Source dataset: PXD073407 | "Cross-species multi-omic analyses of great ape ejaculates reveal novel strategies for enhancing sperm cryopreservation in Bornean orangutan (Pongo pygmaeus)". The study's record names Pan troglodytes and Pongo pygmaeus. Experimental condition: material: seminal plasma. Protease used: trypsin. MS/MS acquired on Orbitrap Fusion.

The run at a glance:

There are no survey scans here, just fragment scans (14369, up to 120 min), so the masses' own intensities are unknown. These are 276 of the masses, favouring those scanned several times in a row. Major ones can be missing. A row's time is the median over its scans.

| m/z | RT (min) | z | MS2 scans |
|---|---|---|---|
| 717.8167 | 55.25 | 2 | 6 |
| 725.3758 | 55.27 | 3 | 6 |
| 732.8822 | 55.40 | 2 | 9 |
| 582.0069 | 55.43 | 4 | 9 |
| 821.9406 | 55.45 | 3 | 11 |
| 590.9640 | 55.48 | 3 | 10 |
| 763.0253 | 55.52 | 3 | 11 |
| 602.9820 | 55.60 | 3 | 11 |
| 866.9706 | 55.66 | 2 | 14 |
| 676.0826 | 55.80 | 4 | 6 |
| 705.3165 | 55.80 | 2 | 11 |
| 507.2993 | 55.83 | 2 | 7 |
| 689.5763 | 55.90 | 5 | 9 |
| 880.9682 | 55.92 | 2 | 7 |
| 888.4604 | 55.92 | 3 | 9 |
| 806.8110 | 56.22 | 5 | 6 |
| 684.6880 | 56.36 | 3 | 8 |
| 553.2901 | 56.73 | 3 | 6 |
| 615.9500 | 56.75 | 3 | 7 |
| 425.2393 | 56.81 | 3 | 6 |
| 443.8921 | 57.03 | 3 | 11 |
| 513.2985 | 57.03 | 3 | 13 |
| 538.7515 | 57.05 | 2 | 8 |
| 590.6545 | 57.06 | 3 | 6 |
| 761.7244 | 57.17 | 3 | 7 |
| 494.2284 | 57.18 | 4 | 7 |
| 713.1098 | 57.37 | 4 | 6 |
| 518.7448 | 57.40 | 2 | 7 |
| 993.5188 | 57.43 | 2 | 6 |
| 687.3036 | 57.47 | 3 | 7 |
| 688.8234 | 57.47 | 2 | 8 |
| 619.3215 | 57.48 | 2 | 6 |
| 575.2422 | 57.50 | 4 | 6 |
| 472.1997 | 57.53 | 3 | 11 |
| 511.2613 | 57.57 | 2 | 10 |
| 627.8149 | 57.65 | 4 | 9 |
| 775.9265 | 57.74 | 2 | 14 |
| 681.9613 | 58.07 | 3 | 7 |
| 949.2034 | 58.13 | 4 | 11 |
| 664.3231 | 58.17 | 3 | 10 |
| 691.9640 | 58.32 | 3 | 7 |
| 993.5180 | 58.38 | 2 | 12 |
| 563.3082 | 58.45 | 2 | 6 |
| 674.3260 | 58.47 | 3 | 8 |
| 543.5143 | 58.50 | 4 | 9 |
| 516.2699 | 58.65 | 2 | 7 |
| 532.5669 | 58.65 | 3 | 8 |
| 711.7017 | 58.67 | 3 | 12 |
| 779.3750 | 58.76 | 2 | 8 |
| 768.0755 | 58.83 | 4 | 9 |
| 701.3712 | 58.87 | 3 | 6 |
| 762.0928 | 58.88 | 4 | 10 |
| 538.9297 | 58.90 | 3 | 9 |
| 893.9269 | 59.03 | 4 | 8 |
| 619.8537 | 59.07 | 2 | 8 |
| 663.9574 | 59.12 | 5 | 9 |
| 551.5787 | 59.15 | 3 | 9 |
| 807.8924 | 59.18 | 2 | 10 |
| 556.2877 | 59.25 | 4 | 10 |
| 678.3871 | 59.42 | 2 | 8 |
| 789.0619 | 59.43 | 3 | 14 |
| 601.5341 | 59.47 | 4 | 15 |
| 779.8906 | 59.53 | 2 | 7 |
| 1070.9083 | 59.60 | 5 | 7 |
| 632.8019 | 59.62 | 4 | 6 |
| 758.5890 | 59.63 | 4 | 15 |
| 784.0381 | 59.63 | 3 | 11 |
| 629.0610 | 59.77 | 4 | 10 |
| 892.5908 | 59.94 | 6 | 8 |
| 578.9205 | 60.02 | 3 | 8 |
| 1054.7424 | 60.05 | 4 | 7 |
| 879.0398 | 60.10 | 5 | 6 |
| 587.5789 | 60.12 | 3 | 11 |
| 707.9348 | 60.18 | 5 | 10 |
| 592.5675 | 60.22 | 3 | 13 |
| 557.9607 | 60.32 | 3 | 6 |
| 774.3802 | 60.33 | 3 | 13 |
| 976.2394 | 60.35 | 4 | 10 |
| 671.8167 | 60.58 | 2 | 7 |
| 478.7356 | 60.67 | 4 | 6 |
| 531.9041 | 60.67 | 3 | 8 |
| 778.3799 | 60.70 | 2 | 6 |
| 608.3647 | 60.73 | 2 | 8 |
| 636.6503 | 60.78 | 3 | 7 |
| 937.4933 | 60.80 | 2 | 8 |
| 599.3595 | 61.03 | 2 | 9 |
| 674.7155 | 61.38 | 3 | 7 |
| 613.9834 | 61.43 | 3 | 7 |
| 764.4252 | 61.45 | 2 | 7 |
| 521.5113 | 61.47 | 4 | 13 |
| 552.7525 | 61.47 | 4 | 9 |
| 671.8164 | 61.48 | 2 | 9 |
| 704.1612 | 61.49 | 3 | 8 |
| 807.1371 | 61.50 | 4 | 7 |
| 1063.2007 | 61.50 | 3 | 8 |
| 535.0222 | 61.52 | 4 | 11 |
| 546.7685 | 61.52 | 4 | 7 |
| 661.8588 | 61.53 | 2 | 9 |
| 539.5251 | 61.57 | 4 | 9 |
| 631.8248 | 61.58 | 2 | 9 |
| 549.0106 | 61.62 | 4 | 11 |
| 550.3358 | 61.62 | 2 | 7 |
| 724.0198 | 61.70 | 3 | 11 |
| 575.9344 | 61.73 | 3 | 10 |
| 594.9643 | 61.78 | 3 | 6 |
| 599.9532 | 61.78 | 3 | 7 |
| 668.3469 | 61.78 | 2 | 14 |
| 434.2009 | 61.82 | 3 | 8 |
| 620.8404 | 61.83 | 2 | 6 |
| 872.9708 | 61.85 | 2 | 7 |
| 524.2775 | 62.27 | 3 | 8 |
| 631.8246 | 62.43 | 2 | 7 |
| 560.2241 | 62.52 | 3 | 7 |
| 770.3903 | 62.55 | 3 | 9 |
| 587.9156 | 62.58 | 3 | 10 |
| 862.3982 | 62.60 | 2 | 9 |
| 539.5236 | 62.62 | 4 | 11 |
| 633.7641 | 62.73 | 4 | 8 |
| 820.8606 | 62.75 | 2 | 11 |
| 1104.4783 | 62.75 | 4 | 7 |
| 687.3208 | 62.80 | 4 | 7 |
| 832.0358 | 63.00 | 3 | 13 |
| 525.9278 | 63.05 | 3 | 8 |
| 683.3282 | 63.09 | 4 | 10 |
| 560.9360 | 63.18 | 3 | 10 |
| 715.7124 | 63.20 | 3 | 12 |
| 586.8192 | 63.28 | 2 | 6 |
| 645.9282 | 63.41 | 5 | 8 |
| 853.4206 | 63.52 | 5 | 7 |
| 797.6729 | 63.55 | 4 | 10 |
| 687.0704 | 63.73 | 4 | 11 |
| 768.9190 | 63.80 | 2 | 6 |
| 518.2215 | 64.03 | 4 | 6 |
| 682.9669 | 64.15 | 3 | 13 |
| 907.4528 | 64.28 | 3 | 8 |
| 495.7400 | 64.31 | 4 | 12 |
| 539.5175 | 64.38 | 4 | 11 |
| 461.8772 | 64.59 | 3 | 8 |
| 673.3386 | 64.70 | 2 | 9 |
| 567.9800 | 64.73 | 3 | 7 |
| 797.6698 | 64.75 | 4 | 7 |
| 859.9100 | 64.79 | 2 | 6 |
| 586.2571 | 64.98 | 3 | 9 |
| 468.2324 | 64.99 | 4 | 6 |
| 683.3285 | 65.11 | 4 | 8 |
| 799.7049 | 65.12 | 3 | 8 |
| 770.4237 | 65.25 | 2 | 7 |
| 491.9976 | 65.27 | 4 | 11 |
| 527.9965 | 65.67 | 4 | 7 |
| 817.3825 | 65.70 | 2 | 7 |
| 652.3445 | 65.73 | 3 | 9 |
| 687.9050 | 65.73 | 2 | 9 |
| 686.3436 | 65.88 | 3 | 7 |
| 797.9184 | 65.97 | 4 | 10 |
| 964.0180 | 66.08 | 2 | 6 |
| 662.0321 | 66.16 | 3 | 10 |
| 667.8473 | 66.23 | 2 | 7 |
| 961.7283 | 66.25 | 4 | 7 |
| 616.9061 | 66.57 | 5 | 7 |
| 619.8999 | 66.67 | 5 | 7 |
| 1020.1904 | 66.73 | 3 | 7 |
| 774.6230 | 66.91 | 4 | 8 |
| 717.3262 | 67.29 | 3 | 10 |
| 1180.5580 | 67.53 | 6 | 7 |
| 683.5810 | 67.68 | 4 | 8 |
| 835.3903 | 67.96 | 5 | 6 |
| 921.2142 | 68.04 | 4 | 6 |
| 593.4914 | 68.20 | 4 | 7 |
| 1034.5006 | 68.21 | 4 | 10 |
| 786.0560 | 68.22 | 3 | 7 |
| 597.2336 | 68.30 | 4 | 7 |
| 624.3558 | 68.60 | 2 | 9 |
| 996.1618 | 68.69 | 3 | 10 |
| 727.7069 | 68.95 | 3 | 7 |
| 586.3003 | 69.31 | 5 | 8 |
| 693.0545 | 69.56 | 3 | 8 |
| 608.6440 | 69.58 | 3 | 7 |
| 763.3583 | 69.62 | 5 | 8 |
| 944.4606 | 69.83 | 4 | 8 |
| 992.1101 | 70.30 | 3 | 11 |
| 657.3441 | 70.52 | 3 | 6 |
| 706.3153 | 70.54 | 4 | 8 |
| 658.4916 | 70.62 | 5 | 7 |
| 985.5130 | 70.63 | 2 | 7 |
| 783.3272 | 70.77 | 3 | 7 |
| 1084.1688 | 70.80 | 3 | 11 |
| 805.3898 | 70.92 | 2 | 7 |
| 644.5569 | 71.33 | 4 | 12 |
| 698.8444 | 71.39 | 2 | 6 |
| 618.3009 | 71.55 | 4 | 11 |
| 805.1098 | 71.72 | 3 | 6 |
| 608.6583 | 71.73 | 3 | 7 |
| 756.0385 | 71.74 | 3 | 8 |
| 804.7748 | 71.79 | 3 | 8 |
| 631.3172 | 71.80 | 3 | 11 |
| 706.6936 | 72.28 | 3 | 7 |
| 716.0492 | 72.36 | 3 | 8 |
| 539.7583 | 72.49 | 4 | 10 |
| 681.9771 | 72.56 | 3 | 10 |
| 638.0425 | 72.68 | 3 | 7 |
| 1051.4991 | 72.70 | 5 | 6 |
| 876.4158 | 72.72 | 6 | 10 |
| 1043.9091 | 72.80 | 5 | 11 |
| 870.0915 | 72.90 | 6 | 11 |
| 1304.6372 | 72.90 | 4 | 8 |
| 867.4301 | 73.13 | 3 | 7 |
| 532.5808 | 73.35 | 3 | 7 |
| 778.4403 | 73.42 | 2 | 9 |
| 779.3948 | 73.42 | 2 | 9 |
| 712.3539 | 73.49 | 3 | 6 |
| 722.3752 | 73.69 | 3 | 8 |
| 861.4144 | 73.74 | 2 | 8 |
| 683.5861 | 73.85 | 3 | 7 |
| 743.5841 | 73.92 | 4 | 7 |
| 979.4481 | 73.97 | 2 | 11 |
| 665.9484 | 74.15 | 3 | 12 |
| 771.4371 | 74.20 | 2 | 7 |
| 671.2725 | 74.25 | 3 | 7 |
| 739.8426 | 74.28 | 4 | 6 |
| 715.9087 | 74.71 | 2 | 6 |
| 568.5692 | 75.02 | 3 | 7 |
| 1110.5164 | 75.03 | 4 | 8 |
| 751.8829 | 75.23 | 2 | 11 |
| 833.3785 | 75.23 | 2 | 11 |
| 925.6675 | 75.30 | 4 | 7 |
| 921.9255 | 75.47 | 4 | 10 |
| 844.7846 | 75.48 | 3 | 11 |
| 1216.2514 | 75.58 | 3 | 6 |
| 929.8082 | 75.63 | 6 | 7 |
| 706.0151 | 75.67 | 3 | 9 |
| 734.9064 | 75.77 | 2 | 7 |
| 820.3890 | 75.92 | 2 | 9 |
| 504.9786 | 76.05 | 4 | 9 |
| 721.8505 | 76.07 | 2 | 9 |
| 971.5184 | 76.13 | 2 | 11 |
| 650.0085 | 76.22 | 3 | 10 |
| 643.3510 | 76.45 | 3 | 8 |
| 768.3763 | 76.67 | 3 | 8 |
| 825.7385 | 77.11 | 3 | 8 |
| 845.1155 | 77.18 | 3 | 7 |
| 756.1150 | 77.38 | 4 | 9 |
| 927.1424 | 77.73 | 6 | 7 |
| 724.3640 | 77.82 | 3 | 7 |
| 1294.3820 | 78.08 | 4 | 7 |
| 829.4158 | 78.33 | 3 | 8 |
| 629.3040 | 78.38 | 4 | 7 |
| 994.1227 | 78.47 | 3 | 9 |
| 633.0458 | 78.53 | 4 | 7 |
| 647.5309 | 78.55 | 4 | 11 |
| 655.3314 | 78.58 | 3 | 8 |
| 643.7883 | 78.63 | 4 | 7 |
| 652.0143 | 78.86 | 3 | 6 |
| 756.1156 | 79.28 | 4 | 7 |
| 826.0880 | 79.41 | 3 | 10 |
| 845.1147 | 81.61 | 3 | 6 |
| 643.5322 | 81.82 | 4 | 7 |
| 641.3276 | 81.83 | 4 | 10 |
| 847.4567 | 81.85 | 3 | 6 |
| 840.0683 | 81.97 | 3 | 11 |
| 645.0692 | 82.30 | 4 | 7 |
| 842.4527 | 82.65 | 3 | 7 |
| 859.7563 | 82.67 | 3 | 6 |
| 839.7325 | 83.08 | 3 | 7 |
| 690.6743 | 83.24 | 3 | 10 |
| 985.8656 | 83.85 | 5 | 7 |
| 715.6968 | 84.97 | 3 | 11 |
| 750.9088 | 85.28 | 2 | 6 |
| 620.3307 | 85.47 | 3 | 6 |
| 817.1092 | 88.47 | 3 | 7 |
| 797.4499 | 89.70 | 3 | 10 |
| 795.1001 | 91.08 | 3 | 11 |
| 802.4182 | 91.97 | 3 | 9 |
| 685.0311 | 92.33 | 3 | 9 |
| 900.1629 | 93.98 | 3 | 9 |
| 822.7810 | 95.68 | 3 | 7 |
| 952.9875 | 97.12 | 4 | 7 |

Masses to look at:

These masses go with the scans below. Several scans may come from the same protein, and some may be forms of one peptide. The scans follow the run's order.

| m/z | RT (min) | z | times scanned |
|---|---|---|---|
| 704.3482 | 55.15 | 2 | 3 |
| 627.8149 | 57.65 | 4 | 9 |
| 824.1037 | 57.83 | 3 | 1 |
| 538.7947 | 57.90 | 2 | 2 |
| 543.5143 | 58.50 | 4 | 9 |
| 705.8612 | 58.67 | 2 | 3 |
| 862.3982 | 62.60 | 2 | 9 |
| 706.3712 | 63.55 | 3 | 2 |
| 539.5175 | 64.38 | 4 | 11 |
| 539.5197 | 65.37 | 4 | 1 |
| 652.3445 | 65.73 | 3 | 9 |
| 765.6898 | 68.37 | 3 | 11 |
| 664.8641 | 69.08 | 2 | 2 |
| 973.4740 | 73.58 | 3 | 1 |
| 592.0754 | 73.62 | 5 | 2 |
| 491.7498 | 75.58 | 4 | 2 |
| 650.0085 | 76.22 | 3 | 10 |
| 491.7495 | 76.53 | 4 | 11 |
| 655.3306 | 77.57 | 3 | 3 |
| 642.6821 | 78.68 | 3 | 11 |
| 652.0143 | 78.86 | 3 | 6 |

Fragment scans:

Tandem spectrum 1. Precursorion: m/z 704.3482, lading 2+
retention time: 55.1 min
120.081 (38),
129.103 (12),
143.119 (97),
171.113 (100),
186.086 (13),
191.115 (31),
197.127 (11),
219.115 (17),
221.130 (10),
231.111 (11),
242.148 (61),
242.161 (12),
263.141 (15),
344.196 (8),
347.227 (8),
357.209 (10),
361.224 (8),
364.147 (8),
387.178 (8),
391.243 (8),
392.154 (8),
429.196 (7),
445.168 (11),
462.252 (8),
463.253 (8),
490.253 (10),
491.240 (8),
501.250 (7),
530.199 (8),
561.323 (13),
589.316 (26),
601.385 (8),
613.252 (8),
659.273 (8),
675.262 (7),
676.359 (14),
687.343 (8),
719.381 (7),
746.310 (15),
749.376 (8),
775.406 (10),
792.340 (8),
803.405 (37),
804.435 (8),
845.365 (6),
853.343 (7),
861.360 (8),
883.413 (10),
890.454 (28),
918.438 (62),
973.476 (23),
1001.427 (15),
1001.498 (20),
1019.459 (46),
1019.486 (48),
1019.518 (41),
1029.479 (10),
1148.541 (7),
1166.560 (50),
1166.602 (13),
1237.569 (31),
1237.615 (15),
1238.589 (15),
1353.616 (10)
Identified fragments:
mz,ion
347.227,y(3)
462.252,y(4)
561.323,y(5)
676.359,y(6)
775.406,y(7)
890.454,y(8)
1019.486,y(9)
1166.560,y(10)
1237.615,y(11)
171.113,b(2)
242.148,b(3)
129.103,y(1)-H2O
1001.498,y(9)-H2O
501.250,y(9)-H2O^2
1148.541,y(10)-H2O
143.119,a(2)
429.196,int DVDV
120.081,immonium F
Plausible peptides:
* GLAFT[Formyl]DVDVDSIK, low
* GLAFTDVDVDS[Formyl]IK, very low
The site of the modification is ambiguous.

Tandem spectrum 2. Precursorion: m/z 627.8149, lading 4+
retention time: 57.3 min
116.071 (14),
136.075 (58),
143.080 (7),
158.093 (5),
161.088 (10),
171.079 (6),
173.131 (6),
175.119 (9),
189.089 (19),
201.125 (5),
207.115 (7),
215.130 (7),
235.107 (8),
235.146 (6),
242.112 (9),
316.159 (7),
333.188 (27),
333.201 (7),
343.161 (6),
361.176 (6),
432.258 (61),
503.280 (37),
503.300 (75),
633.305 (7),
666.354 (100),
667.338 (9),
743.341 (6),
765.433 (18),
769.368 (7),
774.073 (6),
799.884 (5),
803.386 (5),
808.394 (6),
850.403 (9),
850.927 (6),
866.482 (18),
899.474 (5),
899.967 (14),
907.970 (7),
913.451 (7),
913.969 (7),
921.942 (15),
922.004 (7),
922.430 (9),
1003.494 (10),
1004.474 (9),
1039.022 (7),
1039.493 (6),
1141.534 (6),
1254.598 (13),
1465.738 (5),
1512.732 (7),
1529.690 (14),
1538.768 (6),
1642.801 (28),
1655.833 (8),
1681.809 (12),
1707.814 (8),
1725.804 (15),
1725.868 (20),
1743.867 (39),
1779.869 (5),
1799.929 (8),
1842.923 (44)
Identified fragments:
mz,ion
175.119,y(1)
333.188,y(3)
432.258,y(4)
503.300,y(5)
666.354,y(6)
765.433,y(7)
866.482,y(8)
774.073,y(22)^3
189.089,b(2)
361.176,b(4)
633.305,b(13)^2
1529.690,b(15)
1642.801,b(16)
1743.867,b(17)
1842.923,b(18)
1003.494,b(19)^2
1039.022,b(20)^2
158.093,y(1)-NH3
316.159,y(3)-NH3
171.079,b(2)-H2O
242.112,b(3)-H2O
343.161,b(4)-H2O
1725.868,b(17)-H2O
913.451,b(18)-NH3^2
173.131,int IS-CO
201.125,int IS
207.115,int YA-CO
235.107,int YA
136.075,immonium Y
Plausible peptides:
* STATISGLKPGVDYTITVYAVTGR + a calcium ion in place of two protons (+37.947 Da) (site open), low

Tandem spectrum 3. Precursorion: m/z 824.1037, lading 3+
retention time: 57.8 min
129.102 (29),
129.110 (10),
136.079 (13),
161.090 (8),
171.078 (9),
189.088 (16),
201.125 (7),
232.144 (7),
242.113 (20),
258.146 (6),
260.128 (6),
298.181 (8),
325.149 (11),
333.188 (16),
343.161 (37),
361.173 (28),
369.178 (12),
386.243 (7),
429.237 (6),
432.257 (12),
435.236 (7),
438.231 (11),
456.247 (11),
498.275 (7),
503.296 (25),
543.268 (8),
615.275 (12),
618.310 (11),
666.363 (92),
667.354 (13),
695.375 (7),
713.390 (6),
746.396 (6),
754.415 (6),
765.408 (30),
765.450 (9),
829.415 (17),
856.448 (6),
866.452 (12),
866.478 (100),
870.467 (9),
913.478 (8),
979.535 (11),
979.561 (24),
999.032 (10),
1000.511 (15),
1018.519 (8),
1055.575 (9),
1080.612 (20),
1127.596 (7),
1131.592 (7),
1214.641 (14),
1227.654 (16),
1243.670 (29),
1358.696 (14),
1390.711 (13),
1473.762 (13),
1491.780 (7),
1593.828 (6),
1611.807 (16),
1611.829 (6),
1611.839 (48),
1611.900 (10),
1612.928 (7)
Identified fragments:
mz,ion
232.144,y(2)
333.188,y(3)
432.257,y(4)
503.296,y(5)
666.363,y(6)
866.478,y(8)
979.561,y(9)
1080.612,y(10)
1243.670,y(11)
1358.696,y(12)
1611.839,y(15)
870.467,y(16)^2
999.032,y(19)^2
1055.575,y(20)^2
189.088,b(2)
260.128,b(3)
361.173,b(4)
618.310,b(7)
1227.654,b(13)
1390.711,b(14)
1491.780,b(15)
746.396,b(15)^2
1593.828,y(15)-H2O
171.078,b(2)-H2O
242.113,b(3)-H2O
343.161,b(4)-H2O
456.247,b(5)-H2O
543.268,b(6)-H2O
713.390,b(8)-H2O
498.275,b(11)-H2O^2
1473.762,b(15)-H2O
161.090,a(2)
201.125,int IS
258.146,int ISG
369.178,int PGVD
386.243,int SGLK
Plausible peptides:
* STATISGLKPGVDYTITVYAVTGR, very high

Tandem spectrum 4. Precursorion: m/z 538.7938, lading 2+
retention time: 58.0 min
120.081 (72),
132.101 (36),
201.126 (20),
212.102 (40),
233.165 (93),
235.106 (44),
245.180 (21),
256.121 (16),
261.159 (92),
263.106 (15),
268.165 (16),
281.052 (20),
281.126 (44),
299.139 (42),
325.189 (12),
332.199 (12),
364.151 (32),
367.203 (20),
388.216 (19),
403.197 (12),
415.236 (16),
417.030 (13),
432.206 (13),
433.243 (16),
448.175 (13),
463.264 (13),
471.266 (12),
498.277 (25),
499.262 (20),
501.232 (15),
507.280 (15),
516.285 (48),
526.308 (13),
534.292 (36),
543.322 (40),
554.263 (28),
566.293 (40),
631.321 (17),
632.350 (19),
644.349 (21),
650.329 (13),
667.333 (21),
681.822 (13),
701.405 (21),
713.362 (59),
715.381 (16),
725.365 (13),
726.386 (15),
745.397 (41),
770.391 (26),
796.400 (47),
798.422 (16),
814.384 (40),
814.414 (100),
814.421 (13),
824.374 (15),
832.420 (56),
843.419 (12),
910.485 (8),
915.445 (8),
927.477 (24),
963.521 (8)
Identified fragments:
mz,ion
132.101,y(1)
543.322,y(5)
644.349,y(6)
261.159,b(2)
332.199,b(3)
433.243,b(4)
534.292,b(5)
745.397,b(7)
832.420,b(8)
798.422,y(8)-H2O
415.236,b(4)-H2O
516.285,b(5)-H2O
814.414,b(8)-H2O
927.477,b(9)-H2O
233.165,a(2)
212.102,int PN
120.081,immonium F
Plausible peptides:
* FLATTPNSLL, high

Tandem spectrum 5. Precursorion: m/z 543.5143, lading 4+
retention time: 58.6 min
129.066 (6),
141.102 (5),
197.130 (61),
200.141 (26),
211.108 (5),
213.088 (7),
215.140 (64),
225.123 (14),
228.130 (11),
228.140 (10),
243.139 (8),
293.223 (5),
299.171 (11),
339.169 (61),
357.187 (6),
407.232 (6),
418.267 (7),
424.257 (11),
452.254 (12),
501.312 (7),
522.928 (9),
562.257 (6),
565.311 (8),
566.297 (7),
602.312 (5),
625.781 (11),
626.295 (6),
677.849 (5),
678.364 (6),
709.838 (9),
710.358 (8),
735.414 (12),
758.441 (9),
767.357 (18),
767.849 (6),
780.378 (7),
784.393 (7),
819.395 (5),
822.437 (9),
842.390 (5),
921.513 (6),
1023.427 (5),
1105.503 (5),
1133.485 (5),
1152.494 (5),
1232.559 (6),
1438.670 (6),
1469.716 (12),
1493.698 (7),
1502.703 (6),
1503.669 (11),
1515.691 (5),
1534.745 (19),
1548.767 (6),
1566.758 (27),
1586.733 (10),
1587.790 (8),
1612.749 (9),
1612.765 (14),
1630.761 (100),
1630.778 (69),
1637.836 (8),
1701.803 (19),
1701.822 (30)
Identified fragments:
mz,ion
418.267,y(4)
565.311,y(5)
735.414,y(7)
822.437,y(8)
921.513,y(9)
767.357,y(15)^2
1630.761,y(16)
1701.803,y(17)
243.139,b(2)
1493.698,b(15)
758.441,y(8)-CH4SO
1469.716,y(15)-CH4SO
1515.691,y(15)-H2O
1612.749,y(16)-H2O
842.390,y(17)-H2O^2
225.123,b(2)-H2O
339.169,b(3)-H2O
452.254,b(4)-H2O
1133.485,b(11)-H2O
1232.559,b(12)-H2O
215.140,a(2)
299.171,int NLA
Plausible peptides:
* EINLAPDSSSVVVSGLM[Oxidation]VATK + a calcium ion in place of two protons (+37.947 Da) (site open), high

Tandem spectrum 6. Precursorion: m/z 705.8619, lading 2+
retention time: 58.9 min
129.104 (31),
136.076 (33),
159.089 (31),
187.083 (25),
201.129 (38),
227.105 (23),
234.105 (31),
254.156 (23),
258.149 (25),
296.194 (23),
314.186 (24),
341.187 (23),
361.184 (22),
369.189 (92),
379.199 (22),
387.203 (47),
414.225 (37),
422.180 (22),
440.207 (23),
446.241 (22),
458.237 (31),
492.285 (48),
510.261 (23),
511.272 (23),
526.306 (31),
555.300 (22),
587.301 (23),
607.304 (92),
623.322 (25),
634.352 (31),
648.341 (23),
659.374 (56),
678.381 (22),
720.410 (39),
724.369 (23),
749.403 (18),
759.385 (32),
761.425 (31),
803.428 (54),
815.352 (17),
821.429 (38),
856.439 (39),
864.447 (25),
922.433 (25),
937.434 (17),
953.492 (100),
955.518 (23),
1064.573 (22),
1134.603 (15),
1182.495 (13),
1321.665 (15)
Identified fragments:
mz,ion
234.105,y(2)
759.385,y(7)
856.439,y(8)
953.492,y(9)
387.203,b(3)
458.237,b(4)
555.300,b(5)
749.403,b(7)
369.189,b(3)-H2O
379.199,int PPPS
607.304,int PPPSID
159.089,immonium W
Plausible peptides:
* VTWAPPPSIDLTN, very high

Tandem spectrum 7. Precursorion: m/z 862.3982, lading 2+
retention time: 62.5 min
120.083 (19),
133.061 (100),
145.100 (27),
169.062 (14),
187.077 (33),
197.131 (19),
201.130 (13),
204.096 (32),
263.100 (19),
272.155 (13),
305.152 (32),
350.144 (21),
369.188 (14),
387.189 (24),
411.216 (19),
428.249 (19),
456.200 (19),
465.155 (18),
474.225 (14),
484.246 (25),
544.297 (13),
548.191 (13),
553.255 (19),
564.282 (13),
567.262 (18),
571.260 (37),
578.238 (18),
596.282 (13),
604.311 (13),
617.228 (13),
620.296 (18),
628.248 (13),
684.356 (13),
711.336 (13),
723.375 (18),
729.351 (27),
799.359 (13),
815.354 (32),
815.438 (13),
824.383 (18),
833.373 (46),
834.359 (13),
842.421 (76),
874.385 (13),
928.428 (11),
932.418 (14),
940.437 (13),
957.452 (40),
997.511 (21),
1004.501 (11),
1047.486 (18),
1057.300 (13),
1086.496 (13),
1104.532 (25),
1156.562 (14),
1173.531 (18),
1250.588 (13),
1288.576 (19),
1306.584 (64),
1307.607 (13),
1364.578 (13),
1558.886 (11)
Identified fragments:
mz,ion
133.061,y(1)
204.096,y(2)
305.152,y(3)
620.296,y(6)
1250.588,y(12)
272.155,b(3)
387.189,b(4)
474.225,b(5)
729.351,b(8)
842.421,b(9)
957.452,b(10)
1104.532,b(11)
1306.584,b(13)
456.200,b(5)-H2O
553.255,b(6)-H2O
711.336,b(8)-H2O
1086.496,b(11)-H2O
1173.531,b(12)-H2O
1288.576,b(13)-H2O
120.083,immonium F
Plausible peptides:
* TGLDSPTGIDFSDITAN, very high

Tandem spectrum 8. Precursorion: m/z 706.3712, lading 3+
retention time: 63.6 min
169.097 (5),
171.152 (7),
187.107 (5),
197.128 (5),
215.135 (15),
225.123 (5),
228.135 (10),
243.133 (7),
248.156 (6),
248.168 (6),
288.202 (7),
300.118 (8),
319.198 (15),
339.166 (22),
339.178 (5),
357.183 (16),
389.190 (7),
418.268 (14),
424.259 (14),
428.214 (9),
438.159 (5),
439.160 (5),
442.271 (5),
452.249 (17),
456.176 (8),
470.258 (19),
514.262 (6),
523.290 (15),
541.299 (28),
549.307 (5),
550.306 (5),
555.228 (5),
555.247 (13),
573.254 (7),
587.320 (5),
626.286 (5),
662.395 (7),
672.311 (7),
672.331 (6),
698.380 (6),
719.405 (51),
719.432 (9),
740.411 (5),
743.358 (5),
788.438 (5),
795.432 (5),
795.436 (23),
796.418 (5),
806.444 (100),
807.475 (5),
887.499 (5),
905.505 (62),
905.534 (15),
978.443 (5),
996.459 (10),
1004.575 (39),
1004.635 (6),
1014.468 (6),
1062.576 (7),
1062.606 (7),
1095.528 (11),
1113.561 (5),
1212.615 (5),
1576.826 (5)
Compared with scan 5, the neutral mass is about 53.94 Da lighter. The peaks in common include that scan's b(2) and y(4). Shifted by that mass: that scan's y(16) to 1576.826.
Identified fragments:
mz,ion
248.156,y(2)
319.198,y(3)
418.268,y(4)
549.307,y(5)
662.395,y(6)
719.405,y(7)
806.444,y(8)
905.505,y(9)
1004.575,y(10)
1576.826,y(16)
243.133,b(2)
357.183,b(3)
470.258,b(4)
541.299,b(5)
1014.468,b(10)
1113.561,b(11)
1212.615,b(12)
788.438,y(8)-H2O
887.499,y(9)-H2O
587.320,y(12)-NH3^2
225.123,b(2)-H2O
339.166,b(3)-H2O
452.249,b(4)-H2O
523.290,b(5)-H2O
996.459,b(10)-H2O
1095.528,b(11)-H2O
215.135,a(2)
169.097,int AP
187.107,int SV
228.135,int IN
300.118,int PDS
573.254,int PDSSSV
Plausible peptides:
* EINLAPDSSSVVVSGLMVATK, very high

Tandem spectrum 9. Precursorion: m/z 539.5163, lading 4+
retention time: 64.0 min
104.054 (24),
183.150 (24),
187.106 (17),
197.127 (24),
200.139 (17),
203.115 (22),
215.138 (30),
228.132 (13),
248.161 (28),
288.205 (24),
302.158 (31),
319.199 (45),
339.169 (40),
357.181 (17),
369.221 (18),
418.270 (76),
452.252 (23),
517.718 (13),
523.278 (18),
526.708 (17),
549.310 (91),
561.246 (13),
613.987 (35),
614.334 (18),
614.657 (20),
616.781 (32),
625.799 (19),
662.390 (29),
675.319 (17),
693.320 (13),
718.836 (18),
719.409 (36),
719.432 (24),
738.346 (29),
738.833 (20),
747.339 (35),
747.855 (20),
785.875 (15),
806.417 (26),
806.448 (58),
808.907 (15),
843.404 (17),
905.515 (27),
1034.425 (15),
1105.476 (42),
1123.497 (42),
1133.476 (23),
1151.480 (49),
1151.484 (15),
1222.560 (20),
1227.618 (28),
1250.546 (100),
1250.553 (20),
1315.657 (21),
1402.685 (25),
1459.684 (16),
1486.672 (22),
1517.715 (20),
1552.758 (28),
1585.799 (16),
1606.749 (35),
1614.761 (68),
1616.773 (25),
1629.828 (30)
Identified fragments: no assignments
Plausible peptides: unknown

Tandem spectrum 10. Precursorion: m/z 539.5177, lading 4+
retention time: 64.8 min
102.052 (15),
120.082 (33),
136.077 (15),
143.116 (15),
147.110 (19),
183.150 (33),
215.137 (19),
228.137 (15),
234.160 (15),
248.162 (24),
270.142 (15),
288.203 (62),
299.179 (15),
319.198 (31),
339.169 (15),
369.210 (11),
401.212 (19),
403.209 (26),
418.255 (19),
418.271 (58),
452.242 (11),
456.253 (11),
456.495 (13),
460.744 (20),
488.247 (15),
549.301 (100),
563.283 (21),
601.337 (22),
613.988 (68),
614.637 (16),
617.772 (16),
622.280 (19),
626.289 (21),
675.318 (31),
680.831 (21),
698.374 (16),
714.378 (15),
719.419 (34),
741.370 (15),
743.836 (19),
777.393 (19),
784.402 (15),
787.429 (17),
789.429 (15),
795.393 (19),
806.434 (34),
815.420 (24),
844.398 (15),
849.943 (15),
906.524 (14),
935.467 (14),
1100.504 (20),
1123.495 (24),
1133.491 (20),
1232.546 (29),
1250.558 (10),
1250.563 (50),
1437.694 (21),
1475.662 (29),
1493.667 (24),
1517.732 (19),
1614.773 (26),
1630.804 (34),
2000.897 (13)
Relative to scan 8, the neutral mass is about 37.95 Da heavier. The peaks in common include scan 8's y(2), y(3), y(4), y(5), y(7) and y(8). Shifted by that mass: that scan's b(12) to 1250.563, y(16) to 1614.773.
Identified fragments:
mz,ion
147.110,y(1)
248.162,y(2)
319.198,y(3)
418.271,y(4)
549.301,y(5)
719.419,y(7)
806.434,y(8)
1517.732,y(15)
1614.773,y(16)
1250.563,b(12)
1493.667,b(15)
789.429,y(8)-NH3
339.169,b(3)-H2O
452.242,b(4)-H2O
1133.491,b(11)-H2O
1232.546,b(12)-H2O
1475.662,b(15)-H2O
215.137,a(2)
Plausible peptides:
* EINLAPDSSSVVVSGLMVATK and a potassium ion in place of a proton (+37.956 Da), position not fixed by the fragments, high

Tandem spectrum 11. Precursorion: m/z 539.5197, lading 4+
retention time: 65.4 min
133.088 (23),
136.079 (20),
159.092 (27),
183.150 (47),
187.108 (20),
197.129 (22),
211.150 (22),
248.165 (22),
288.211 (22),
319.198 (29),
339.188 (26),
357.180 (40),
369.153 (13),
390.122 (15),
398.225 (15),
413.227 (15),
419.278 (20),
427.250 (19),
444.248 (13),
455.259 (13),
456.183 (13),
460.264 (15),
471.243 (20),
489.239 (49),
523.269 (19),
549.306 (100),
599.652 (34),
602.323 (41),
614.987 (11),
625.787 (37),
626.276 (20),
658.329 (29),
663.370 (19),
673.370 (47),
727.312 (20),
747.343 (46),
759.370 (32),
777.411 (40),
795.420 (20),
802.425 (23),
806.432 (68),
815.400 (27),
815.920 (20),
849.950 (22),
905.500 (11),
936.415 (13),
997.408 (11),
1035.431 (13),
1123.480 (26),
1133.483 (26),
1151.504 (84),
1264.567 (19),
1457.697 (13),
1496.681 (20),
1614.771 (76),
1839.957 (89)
Identified fragments:
mz,ion
319.198,y(3)
549.306,y(5)
806.432,y(8)
905.500,y(9)
759.370,y(15)^2
1614.771,y(16)
357.180,b(3)
1151.504,b(11)
444.248,y(9)-H2O^2
1133.483,b(11)-H2O
Plausible peptides:
* EINLAPDSSSVVVSGLMVATK with a potassium ion in place of a proton (+37.956 Da); the site is not settled, low

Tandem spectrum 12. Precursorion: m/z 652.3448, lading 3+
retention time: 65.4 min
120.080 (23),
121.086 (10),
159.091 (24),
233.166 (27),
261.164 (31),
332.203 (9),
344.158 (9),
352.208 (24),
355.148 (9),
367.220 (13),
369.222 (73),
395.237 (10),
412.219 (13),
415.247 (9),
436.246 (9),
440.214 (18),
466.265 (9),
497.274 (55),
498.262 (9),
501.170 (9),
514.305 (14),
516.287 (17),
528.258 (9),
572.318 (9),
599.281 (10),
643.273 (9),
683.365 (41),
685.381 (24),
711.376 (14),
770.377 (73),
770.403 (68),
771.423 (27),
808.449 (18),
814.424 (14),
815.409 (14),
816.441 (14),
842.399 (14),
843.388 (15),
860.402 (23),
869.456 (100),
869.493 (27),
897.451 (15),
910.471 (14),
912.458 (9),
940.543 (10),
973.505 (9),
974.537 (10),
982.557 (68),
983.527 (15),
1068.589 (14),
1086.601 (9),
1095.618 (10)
Identified fragments:
mz,ion
369.222,y(3)
497.274,y(4)
683.365,y(5)
770.403,y(6)
869.456,y(7)
982.557,y(8)
1095.618,y(9)
711.376,y(12)^2
261.164,b(2)
332.203,b(3)
860.402,b(8)
973.505,b(9)
1086.601,b(10)
516.287,b(5)-H2O
842.399,b(8)-H2O
843.388,b(8)-NH3
1068.589,b(10)-H2O
233.166,a(2)
440.214,int PNS[Formyl]L
120.080,immonium F
159.091,immonium W
Plausible peptides:
* FLATTPNS[Formyl]LLVSWQPPR, high

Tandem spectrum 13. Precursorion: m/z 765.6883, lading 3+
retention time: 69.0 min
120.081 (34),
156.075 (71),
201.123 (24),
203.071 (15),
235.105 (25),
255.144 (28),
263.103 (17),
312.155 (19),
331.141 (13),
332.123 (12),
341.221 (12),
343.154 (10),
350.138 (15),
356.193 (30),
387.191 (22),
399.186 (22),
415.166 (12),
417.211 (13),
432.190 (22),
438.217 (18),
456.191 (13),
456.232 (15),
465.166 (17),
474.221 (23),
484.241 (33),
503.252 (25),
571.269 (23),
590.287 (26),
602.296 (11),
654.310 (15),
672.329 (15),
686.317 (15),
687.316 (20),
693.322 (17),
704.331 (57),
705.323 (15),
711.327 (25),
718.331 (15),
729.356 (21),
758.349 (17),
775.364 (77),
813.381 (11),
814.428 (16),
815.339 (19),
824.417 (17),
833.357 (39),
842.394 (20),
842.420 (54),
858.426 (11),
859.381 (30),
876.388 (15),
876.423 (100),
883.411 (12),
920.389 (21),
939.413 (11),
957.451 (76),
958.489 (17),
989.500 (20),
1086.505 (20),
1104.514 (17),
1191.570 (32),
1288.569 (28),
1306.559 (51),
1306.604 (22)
Against scan 7, this peptide measures about 571.26 Da heavier. Recurring here: that scan's b(4), b(5), b(9), b(10), b(11) and b(13). Moved by the same mass: scan 7's y(1) to 704.331 (y(6) here), y(2) to 775.364 (y(7) here), y(3) to 876.423 (y(8) here).
Identified fragments:
mz,ion
156.075,y(1)
255.144,y(2)
356.193,y(3)
503.252,y(4)
590.287,y(5)
704.331,y(6)
775.364,y(7)
876.423,y(8)
989.500,y(9)
387.191,b(4)
474.221,b(5)
571.269,b(6)
672.329,b(7)
842.420,b(9)
957.451,b(10)
1104.514,b(11)
1191.570,b(12)
1306.559,b(13)
686.317,y(6)-H2O
687.316,y(6)-NH3
758.349,y(7)-NH3
858.426,y(8)-H2O
859.381,y(8)-NH3
718.331,y(13)-H2O^2
654.310,b(7)-H2O
711.327,b(8)-H2O
824.417,b(9)-H2O
1086.505,b(11)-H2O
1288.569,b(13)-H2O
814.428,a(9)
201.123,int TV
235.105,int FS
263.103,int DF
484.241,int PTGID
120.081,immonium F
Plausible peptides:
* TGLDSPTGIDFSDITANSFTVH, very high

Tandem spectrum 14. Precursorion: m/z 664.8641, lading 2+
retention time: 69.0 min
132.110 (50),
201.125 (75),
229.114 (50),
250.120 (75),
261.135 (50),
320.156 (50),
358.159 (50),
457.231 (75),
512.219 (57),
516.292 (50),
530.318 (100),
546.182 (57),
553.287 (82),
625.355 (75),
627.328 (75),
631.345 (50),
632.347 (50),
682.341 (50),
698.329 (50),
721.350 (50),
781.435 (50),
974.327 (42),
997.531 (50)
Identified fragments:
mz,ion
530.318,y(5)
229.114,b(2)
358.159,b(3)
457.231,b(4)
627.328,b(6)
997.531,b(10)
201.125,a(2)
Plausible peptides:
* DLEVVAATPTSLL, very high

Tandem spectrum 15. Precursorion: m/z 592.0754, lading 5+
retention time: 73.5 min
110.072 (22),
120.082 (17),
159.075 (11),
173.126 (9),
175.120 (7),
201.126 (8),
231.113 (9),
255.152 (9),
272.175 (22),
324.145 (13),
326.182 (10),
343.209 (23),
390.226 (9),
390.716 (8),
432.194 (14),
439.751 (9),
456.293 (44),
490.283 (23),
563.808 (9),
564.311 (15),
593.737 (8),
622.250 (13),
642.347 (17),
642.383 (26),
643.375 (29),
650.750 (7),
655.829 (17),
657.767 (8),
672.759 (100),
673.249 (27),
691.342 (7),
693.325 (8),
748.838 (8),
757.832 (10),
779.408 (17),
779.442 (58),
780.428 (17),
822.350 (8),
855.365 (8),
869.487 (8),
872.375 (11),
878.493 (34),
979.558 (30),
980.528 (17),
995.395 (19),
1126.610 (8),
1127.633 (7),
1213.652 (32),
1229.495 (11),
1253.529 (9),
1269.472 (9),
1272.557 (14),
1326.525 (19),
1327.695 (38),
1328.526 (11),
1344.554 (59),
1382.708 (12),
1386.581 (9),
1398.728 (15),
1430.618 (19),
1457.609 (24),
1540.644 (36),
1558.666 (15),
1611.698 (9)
Identified fragments:
mz,ion
175.120,y(1)
272.175,y(2)
343.209,y(3)
456.293,y(4)
642.383,y(5)
779.442,y(6)
390.226,y(6)^2
878.493,y(7)
439.751,y(7)^2
979.558,y(8)
490.283,y(8)^2
1126.610,y(9)
563.808,y(9)^2
1213.652,y(10)
1327.695,y(11)
1398.728,y(12)
159.075,b(2)
995.395,b(10)
1229.495,b(12)
1457.609,b(14)
1558.666,b(15)
326.182,y(3)-NH3
655.829,y(11)-NH3^2
691.342,y(12)-NH3^2
1326.525,b(13)-H2O
1540.644,b(15)-H2O
1611.698,b(16)-H2O
324.145,int HW
110.072,immonium H
120.082,immonium F
Plausible peptides:
* TGLDSPTGIDFSDITANSFTVHWIAPR with a calcium ion in place of two protons (+37.947 Da) (unlocalised), high

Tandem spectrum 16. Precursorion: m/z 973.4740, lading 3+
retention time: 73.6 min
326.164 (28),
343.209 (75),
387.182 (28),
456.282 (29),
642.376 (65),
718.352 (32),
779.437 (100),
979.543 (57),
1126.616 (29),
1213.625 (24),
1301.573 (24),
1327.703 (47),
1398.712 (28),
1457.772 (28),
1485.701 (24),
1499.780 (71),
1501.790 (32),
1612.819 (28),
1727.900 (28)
Against scan 15, this peptide measures about 37.94 Da lighter. Shared peaks include scan 15's y(3), y(5), y(6), y(8), y(9), y(10), y(11) and y(12).
Identified fragments:
mz,ion
343.209,y(3)
642.376,y(5)
779.437,y(6)
979.543,y(8)
1126.616,y(9)
1213.625,y(10)
1327.703,y(11)
1398.712,y(12)
1499.780,y(13)
1727.900,y(15)
387.182,b(4)
Plausible peptides:
* TGLDSPTGIDFSDITANSFTVHWIAPR, high

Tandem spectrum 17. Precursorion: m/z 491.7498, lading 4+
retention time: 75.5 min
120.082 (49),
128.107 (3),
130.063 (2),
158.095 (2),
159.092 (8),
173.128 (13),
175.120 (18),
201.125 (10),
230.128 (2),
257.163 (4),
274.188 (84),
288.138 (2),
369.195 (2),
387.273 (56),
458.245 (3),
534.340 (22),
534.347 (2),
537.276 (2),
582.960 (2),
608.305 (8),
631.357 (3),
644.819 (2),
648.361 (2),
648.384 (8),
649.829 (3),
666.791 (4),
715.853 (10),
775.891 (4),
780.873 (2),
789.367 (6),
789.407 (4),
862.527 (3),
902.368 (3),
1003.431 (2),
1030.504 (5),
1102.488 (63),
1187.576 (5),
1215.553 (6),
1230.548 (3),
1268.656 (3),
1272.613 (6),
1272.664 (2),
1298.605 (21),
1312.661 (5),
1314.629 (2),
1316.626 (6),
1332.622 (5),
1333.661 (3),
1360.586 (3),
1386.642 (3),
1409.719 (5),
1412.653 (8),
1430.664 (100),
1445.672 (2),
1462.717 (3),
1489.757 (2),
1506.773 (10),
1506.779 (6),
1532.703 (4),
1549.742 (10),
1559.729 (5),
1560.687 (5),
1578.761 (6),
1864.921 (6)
Against scan 6, the neutral mass is about 553.26 Da heavier. Shared peaks include scan 6's b(4). Moved by the same mass: that scan's y(7) to 1312.661 (y(11) here), y(8) to 1409.719 (y(12) here), y(9) to 1506.773 (y(13) here).
Identified fragments:
mz,ion
175.120,y(1)
274.188,y(2)
387.273,y(3)
534.340,y(4)
648.384,y(5)
862.527,y(7)
608.305,y(10)^2
1312.661,y(11)
1409.719,y(12)
1506.773,y(13)
789.407,y(14)^2
1864.921,y(16)
201.125,b(2)
458.245,b(4)
1102.488,b(10)
1215.553,b(11)
1316.626,b(12)
1430.664,b(13)
158.095,y(1)-NH3
257.163,y(2)-NH3
631.357,y(5)-NH3
1489.757,y(13)-NH3
369.195,b(3)-H2O
537.276,b(5)-H2O
1298.605,b(12)-H2O
1412.653,b(13)-H2O
1559.729,b(14)-H2O
1560.687,b(14)-NH3
173.128,a(2)
1187.576,a(11)
120.082,immonium F
159.092,immonium W
Plausible peptides:
* VTWAPPPSIDLTNFLVR plus a calcium ion in place of two protons (+37.947 Da), site not determined, high

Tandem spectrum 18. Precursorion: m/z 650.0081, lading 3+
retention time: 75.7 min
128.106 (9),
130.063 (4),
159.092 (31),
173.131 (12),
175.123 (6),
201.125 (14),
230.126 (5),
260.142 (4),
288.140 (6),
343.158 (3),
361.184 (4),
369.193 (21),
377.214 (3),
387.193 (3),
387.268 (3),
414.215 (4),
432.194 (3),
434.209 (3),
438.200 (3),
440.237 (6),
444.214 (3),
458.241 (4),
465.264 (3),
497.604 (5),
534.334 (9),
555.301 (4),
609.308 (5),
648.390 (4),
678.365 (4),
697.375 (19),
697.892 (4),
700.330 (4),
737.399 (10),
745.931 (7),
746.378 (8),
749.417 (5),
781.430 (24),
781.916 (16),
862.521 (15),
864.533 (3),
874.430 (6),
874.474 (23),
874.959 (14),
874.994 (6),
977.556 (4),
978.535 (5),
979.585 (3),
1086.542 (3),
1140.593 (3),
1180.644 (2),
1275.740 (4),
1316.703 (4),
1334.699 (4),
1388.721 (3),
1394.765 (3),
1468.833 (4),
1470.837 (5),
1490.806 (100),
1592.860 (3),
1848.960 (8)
Compared with scan 17, this peptide measures about 15.97 Da lighter. The peaks in common include scan 17's b(2), b(4), y(1), y(3), y(4), y(5) and y(7). Shifted by that mass, divided by the ion's charge: that scan's b(10) to 1086.542, y(13) to 1490.806, y(14)^2 to 781.430, y(16) to 1848.960.
Identified fragments:
mz,ion
175.123,y(1)
387.268,y(3)
534.334,y(4)
648.390,y(5)
749.417,y(6)
862.521,y(7)
697.375,y(12)^2
1490.806,y(13)
781.430,y(14)^2
874.474,y(15)^2
1848.960,y(16)
201.125,b(2)
458.241,b(4)
555.301,b(5)
1086.542,b(10)
737.399,y(13)-NH3^2
369.193,b(3)-H2O
440.237,b(4)-H2O
173.131,a(2)
159.092,immonium W
Plausible peptides:
* VTWAPPPSIDLTNFLVR, carrying a sodium ion in place of a proton (+21.982 Da) at an undetermined site, high

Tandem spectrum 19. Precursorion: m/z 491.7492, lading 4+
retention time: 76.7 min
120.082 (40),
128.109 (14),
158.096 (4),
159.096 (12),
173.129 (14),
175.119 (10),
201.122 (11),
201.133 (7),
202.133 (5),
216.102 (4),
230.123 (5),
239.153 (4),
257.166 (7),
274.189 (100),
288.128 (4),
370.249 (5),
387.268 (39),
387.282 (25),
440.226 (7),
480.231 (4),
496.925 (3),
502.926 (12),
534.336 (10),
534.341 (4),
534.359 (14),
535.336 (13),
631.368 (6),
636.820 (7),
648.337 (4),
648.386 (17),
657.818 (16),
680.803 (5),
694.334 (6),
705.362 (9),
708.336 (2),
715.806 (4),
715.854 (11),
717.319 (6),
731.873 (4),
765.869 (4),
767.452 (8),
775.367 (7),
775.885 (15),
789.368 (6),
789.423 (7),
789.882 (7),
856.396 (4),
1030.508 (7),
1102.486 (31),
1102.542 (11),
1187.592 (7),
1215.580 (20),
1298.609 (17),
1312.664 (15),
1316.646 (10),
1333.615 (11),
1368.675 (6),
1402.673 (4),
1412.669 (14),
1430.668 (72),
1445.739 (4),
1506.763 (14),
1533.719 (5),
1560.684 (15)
Same precursor as scan 17. A modification may sit on another residue here, which would move the fragments between the two sites. Recurring here: that scan's y(1), y(2), y(3), y(4), y(5), y(11), y(13) and y(14)^2.
Identified fragments:
mz,ion
175.119,y(1)
274.189,y(2)
387.268,y(3)
534.341,y(4)
648.386,y(5)
1312.664,y(11)
705.362,y(12)^2
1506.763,y(13)
789.423,y(14)^2
201.122,b(2)
1102.486,b(10)
1215.580,b(11)
1316.646,b(12)
1430.668,b(13)
370.249,y(3)-NH3
631.368,y(5)-NH3
440.226,b(4)-H2O
1298.609,b(12)-H2O
1412.669,b(13)-H2O
1560.684,b(14)-NH3
173.129,a(2)
1187.592,a(11)
1402.673,a(13)
120.082,immonium F
Plausible peptides:
* VTWAPPPSIDLTNFLVR and a potassium ion in place of a proton (+37.956 Da), position not fixed by the fragments, high

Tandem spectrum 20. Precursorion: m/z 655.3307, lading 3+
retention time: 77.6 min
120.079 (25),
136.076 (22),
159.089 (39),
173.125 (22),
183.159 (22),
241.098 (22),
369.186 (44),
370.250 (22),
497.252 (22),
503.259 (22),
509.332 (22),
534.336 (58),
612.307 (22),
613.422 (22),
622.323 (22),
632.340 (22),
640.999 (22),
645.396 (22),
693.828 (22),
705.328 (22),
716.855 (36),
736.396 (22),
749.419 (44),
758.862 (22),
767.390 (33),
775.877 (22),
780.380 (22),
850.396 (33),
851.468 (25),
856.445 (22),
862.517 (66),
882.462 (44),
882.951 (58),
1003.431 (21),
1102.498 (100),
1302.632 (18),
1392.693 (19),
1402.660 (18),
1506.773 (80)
Identified fragments:
mz,ion
534.336,y(4)
749.419,y(6)
862.517,y(7)
1506.773,y(13)
882.462,y(15)^2
1102.498,b(10)
370.250,y(3)-NH3
1392.693,y(12)-NH3
369.186,b(3)-H2O
120.079,immonium F
Plausible peptides:
* VTWAPPPSIDLTNFLVR and a potassium ion in place of a proton (+37.956 Da), position not fixed by the fragments, low

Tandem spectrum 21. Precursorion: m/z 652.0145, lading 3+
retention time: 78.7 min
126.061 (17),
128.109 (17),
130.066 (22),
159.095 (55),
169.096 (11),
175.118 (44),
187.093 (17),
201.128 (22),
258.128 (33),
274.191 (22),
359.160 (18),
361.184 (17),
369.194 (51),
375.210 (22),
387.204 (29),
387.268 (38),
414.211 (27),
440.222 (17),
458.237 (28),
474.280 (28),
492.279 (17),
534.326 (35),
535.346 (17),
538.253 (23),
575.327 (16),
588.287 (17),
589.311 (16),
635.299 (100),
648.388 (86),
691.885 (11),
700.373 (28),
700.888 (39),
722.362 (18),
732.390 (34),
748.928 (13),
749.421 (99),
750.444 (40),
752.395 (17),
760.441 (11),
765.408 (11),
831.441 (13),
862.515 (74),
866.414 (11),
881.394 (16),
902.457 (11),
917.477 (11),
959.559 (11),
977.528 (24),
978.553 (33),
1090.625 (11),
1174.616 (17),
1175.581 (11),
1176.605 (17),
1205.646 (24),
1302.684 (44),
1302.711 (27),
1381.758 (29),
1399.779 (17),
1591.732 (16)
Relative to scan 18, the neutral mass is about 6.02 Da heavier. Shared peaks include that scan's b(4), y(1), y(3), y(5), y(6) and y(7). Shifted by that mass, divided by the ion's charge: scan 18's y(12)^2 to 700.373.
Identified fragments:
mz,ion
175.118,y(1)
274.191,y(2)
387.268,y(3)
648.388,y(5)
749.421,y(6)
862.515,y(7)
1090.625,y(9)
1205.646,y(10)
1302.711,y(11)
1399.779,y(12)
700.373,y(12)^2
387.204,b(3)
458.237,b(4)
977.528,b(9)
732.390,y(6)-NH3
1381.758,y(12)-H2O
369.194,b(3)-H2O
440.222,b(4)-H2O
169.096,int AP
538.253,int PPS[Formyl]ID
635.299,int PPPS[Formyl]ID
Plausible peptides:
* VTWAPPPS[Formyl]IDLTNFLVR, high

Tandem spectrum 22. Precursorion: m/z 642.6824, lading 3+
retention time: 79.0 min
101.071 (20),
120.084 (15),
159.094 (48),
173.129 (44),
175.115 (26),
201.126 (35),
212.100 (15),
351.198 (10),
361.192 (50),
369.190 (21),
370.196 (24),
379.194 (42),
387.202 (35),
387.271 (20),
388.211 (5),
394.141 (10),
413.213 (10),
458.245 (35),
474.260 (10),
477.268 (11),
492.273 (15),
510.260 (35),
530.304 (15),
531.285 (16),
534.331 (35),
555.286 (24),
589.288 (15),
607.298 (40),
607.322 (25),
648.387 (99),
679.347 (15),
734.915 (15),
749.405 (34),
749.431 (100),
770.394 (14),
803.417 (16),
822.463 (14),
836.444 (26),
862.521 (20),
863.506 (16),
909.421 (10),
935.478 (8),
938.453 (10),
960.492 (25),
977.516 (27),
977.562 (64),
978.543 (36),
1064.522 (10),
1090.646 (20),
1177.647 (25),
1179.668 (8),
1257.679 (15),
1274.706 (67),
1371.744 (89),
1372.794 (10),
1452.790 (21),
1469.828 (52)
Against scan 18, this peptide measures about 21.98 Da lighter. Shared peaks include scan 18's b(2), b(4), y(3), y(4), y(5), y(6) and y(7).
Identified fragments:
mz,ion
387.271,y(3)
534.331,y(4)
648.387,y(5)
749.431,y(6)
862.521,y(7)
1090.646,y(9)
1274.706,y(11)
1371.744,y(12)
734.915,y(13)^2
201.126,b(2)
387.202,b(3)
458.245,b(4)
555.286,b(5)
749.405,b(7)
836.444,b(8)
1064.522,b(10)
1177.647,b(11)
1257.679,y(11)-NH3
369.190,b(3)-H2O
173.129,a(2)
510.260,int PPSID
159.094,immonium W
Plausible peptides:
* VTWAPPPSIDLTNFLVR, very high

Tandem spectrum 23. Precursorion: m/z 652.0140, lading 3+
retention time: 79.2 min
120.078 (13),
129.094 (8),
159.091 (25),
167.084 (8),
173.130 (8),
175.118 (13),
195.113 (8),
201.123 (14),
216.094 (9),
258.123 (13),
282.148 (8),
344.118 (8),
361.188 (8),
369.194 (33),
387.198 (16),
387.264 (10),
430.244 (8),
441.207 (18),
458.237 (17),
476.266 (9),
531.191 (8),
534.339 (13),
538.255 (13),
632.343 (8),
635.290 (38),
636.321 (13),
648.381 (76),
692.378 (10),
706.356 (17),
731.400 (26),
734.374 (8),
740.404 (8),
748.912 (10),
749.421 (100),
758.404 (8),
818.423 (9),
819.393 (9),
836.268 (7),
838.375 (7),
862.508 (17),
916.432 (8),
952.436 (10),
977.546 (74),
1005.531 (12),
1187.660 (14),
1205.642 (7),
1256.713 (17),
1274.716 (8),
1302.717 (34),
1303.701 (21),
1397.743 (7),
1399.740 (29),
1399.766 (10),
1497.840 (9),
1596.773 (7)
The same precursor as scan 21 and at about the same time. The peaks in common include that scan's b(4), y(1), y(3), y(5), y(6), y(7), y(11) and y(12).
Identified fragments:
mz,ion
175.118,y(1)
387.264,y(3)
534.339,y(4)
648.381,y(5)
749.421,y(6)
862.508,y(7)
977.546,y(8)
1302.717,y(11)
1399.766,y(12)
748.912,y(13)^2
201.123,b(2)
387.198,b(3)
458.237,b(4)
1205.642,b(11)
1187.660,y(10)-H2O
740.404,y(13)-NH3^2
369.194,b(3)-H2O
731.400,b(7)-H2O
173.130,a(2)
430.244,a(4)
195.113,int PP
258.123,int WA
159.091,immonium W
Plausible peptides:
* VTWAPPPS[Formyl]IDLTNFLVR, moderate

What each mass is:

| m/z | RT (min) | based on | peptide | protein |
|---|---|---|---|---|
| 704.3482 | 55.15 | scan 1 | GLAFT[Formyl]DVDVDSIK (uncertain) | FN1, if the peptide is right |
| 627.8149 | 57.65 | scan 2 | STATISGLKPGVDYTITVYAVTGR with a calcium ion in place of two protons (+37.947 Da) (unlocalised) (only a guess) | FN1, if the peptide is right |
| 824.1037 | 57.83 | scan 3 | STATISGLKPGVDYTITVYAVTGR | FN1 |
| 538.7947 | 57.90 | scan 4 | FLATTPNSLL | FN1 |
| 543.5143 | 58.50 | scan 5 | EINLAPDSSSVVVSGLM[Oxidation]VATK plus a calcium ion in place of two protons (+37.947 Da), site not determined | FN1 |
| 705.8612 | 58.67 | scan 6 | VTWAPPPSIDLTN | FN1 |
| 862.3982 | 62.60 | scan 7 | TGLDSPTGIDFSDITAN | FN1 |
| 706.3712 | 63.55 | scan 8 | EINLAPDSSSVVVSGLMVATK | FN1 |
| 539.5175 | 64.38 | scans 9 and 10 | EINLAPDSSSVVVSGLMVATK and a potassium ion in place of a proton (+37.956 Da), position not fixed by the fragments | FN1 |
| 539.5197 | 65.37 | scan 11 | EINLAPDSSSVVVSGLMVATK, carrying a potassium ion in place of a proton (+37.956 Da) at an undetermined site (only a guess) | FN1, if the peptide is right |
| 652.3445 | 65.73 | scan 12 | FLATTPNS[Formyl]LLVSWQPPR | FN1 |
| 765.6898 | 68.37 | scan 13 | TGLDSPTGIDFSDITANSFTVH | FN1 |
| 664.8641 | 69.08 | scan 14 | DLEVVAATPTSLL | FN1 |
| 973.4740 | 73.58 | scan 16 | TGLDSPTGIDFSDITANSFTVHWIAPR | FN1 |
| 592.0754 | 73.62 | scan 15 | TGLDSPTGIDFSDITANSFTVHWIAPR plus a calcium ion in place of two protons (+37.947 Da), site not determined | FN1 |
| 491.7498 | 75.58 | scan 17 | VTWAPPPSIDLTNFLVR plus a calcium ion in place of two protons (+37.947 Da), site not determined | FN1 |
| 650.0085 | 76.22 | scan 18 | VTWAPPPSIDLTNFLVR, carrying a sodium ion in place of a proton (+21.982 Da) at an undetermined site | FN1 |
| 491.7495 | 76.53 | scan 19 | VTWAPPPSIDLTNFLVR with a potassium ion in place of a proton (+37.956 Da) (unlocalised) | FN1 |
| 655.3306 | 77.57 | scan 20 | VTWAPPPSIDLTNFLVR, carrying a potassium ion in place of a proton (+37.956 Da) at an undetermined site (only a guess) | FN1, if the peptide is right |
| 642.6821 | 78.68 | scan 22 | VTWAPPPSIDLTNFLVR | FN1 |
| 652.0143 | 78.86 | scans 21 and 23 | VTWAPPPS[Formyl]IDLTNFLVR | FN1 |

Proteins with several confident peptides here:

- Scans 3, 4, 5, 6, 7, 8, 10, 12, 13, 14, 15, 16, 17, 18, 19, 21 and 22: 10 peptides of Fibronectin (FN1, A0A6D2WFV4). These scans cover residues 1376-1392, 1447-1473, 1544-1556, 1592-1615, 1858-1878 and 2002-2018 of its 2477 residues. Scans 1, 2, 11, 20 and 23 may belong here too.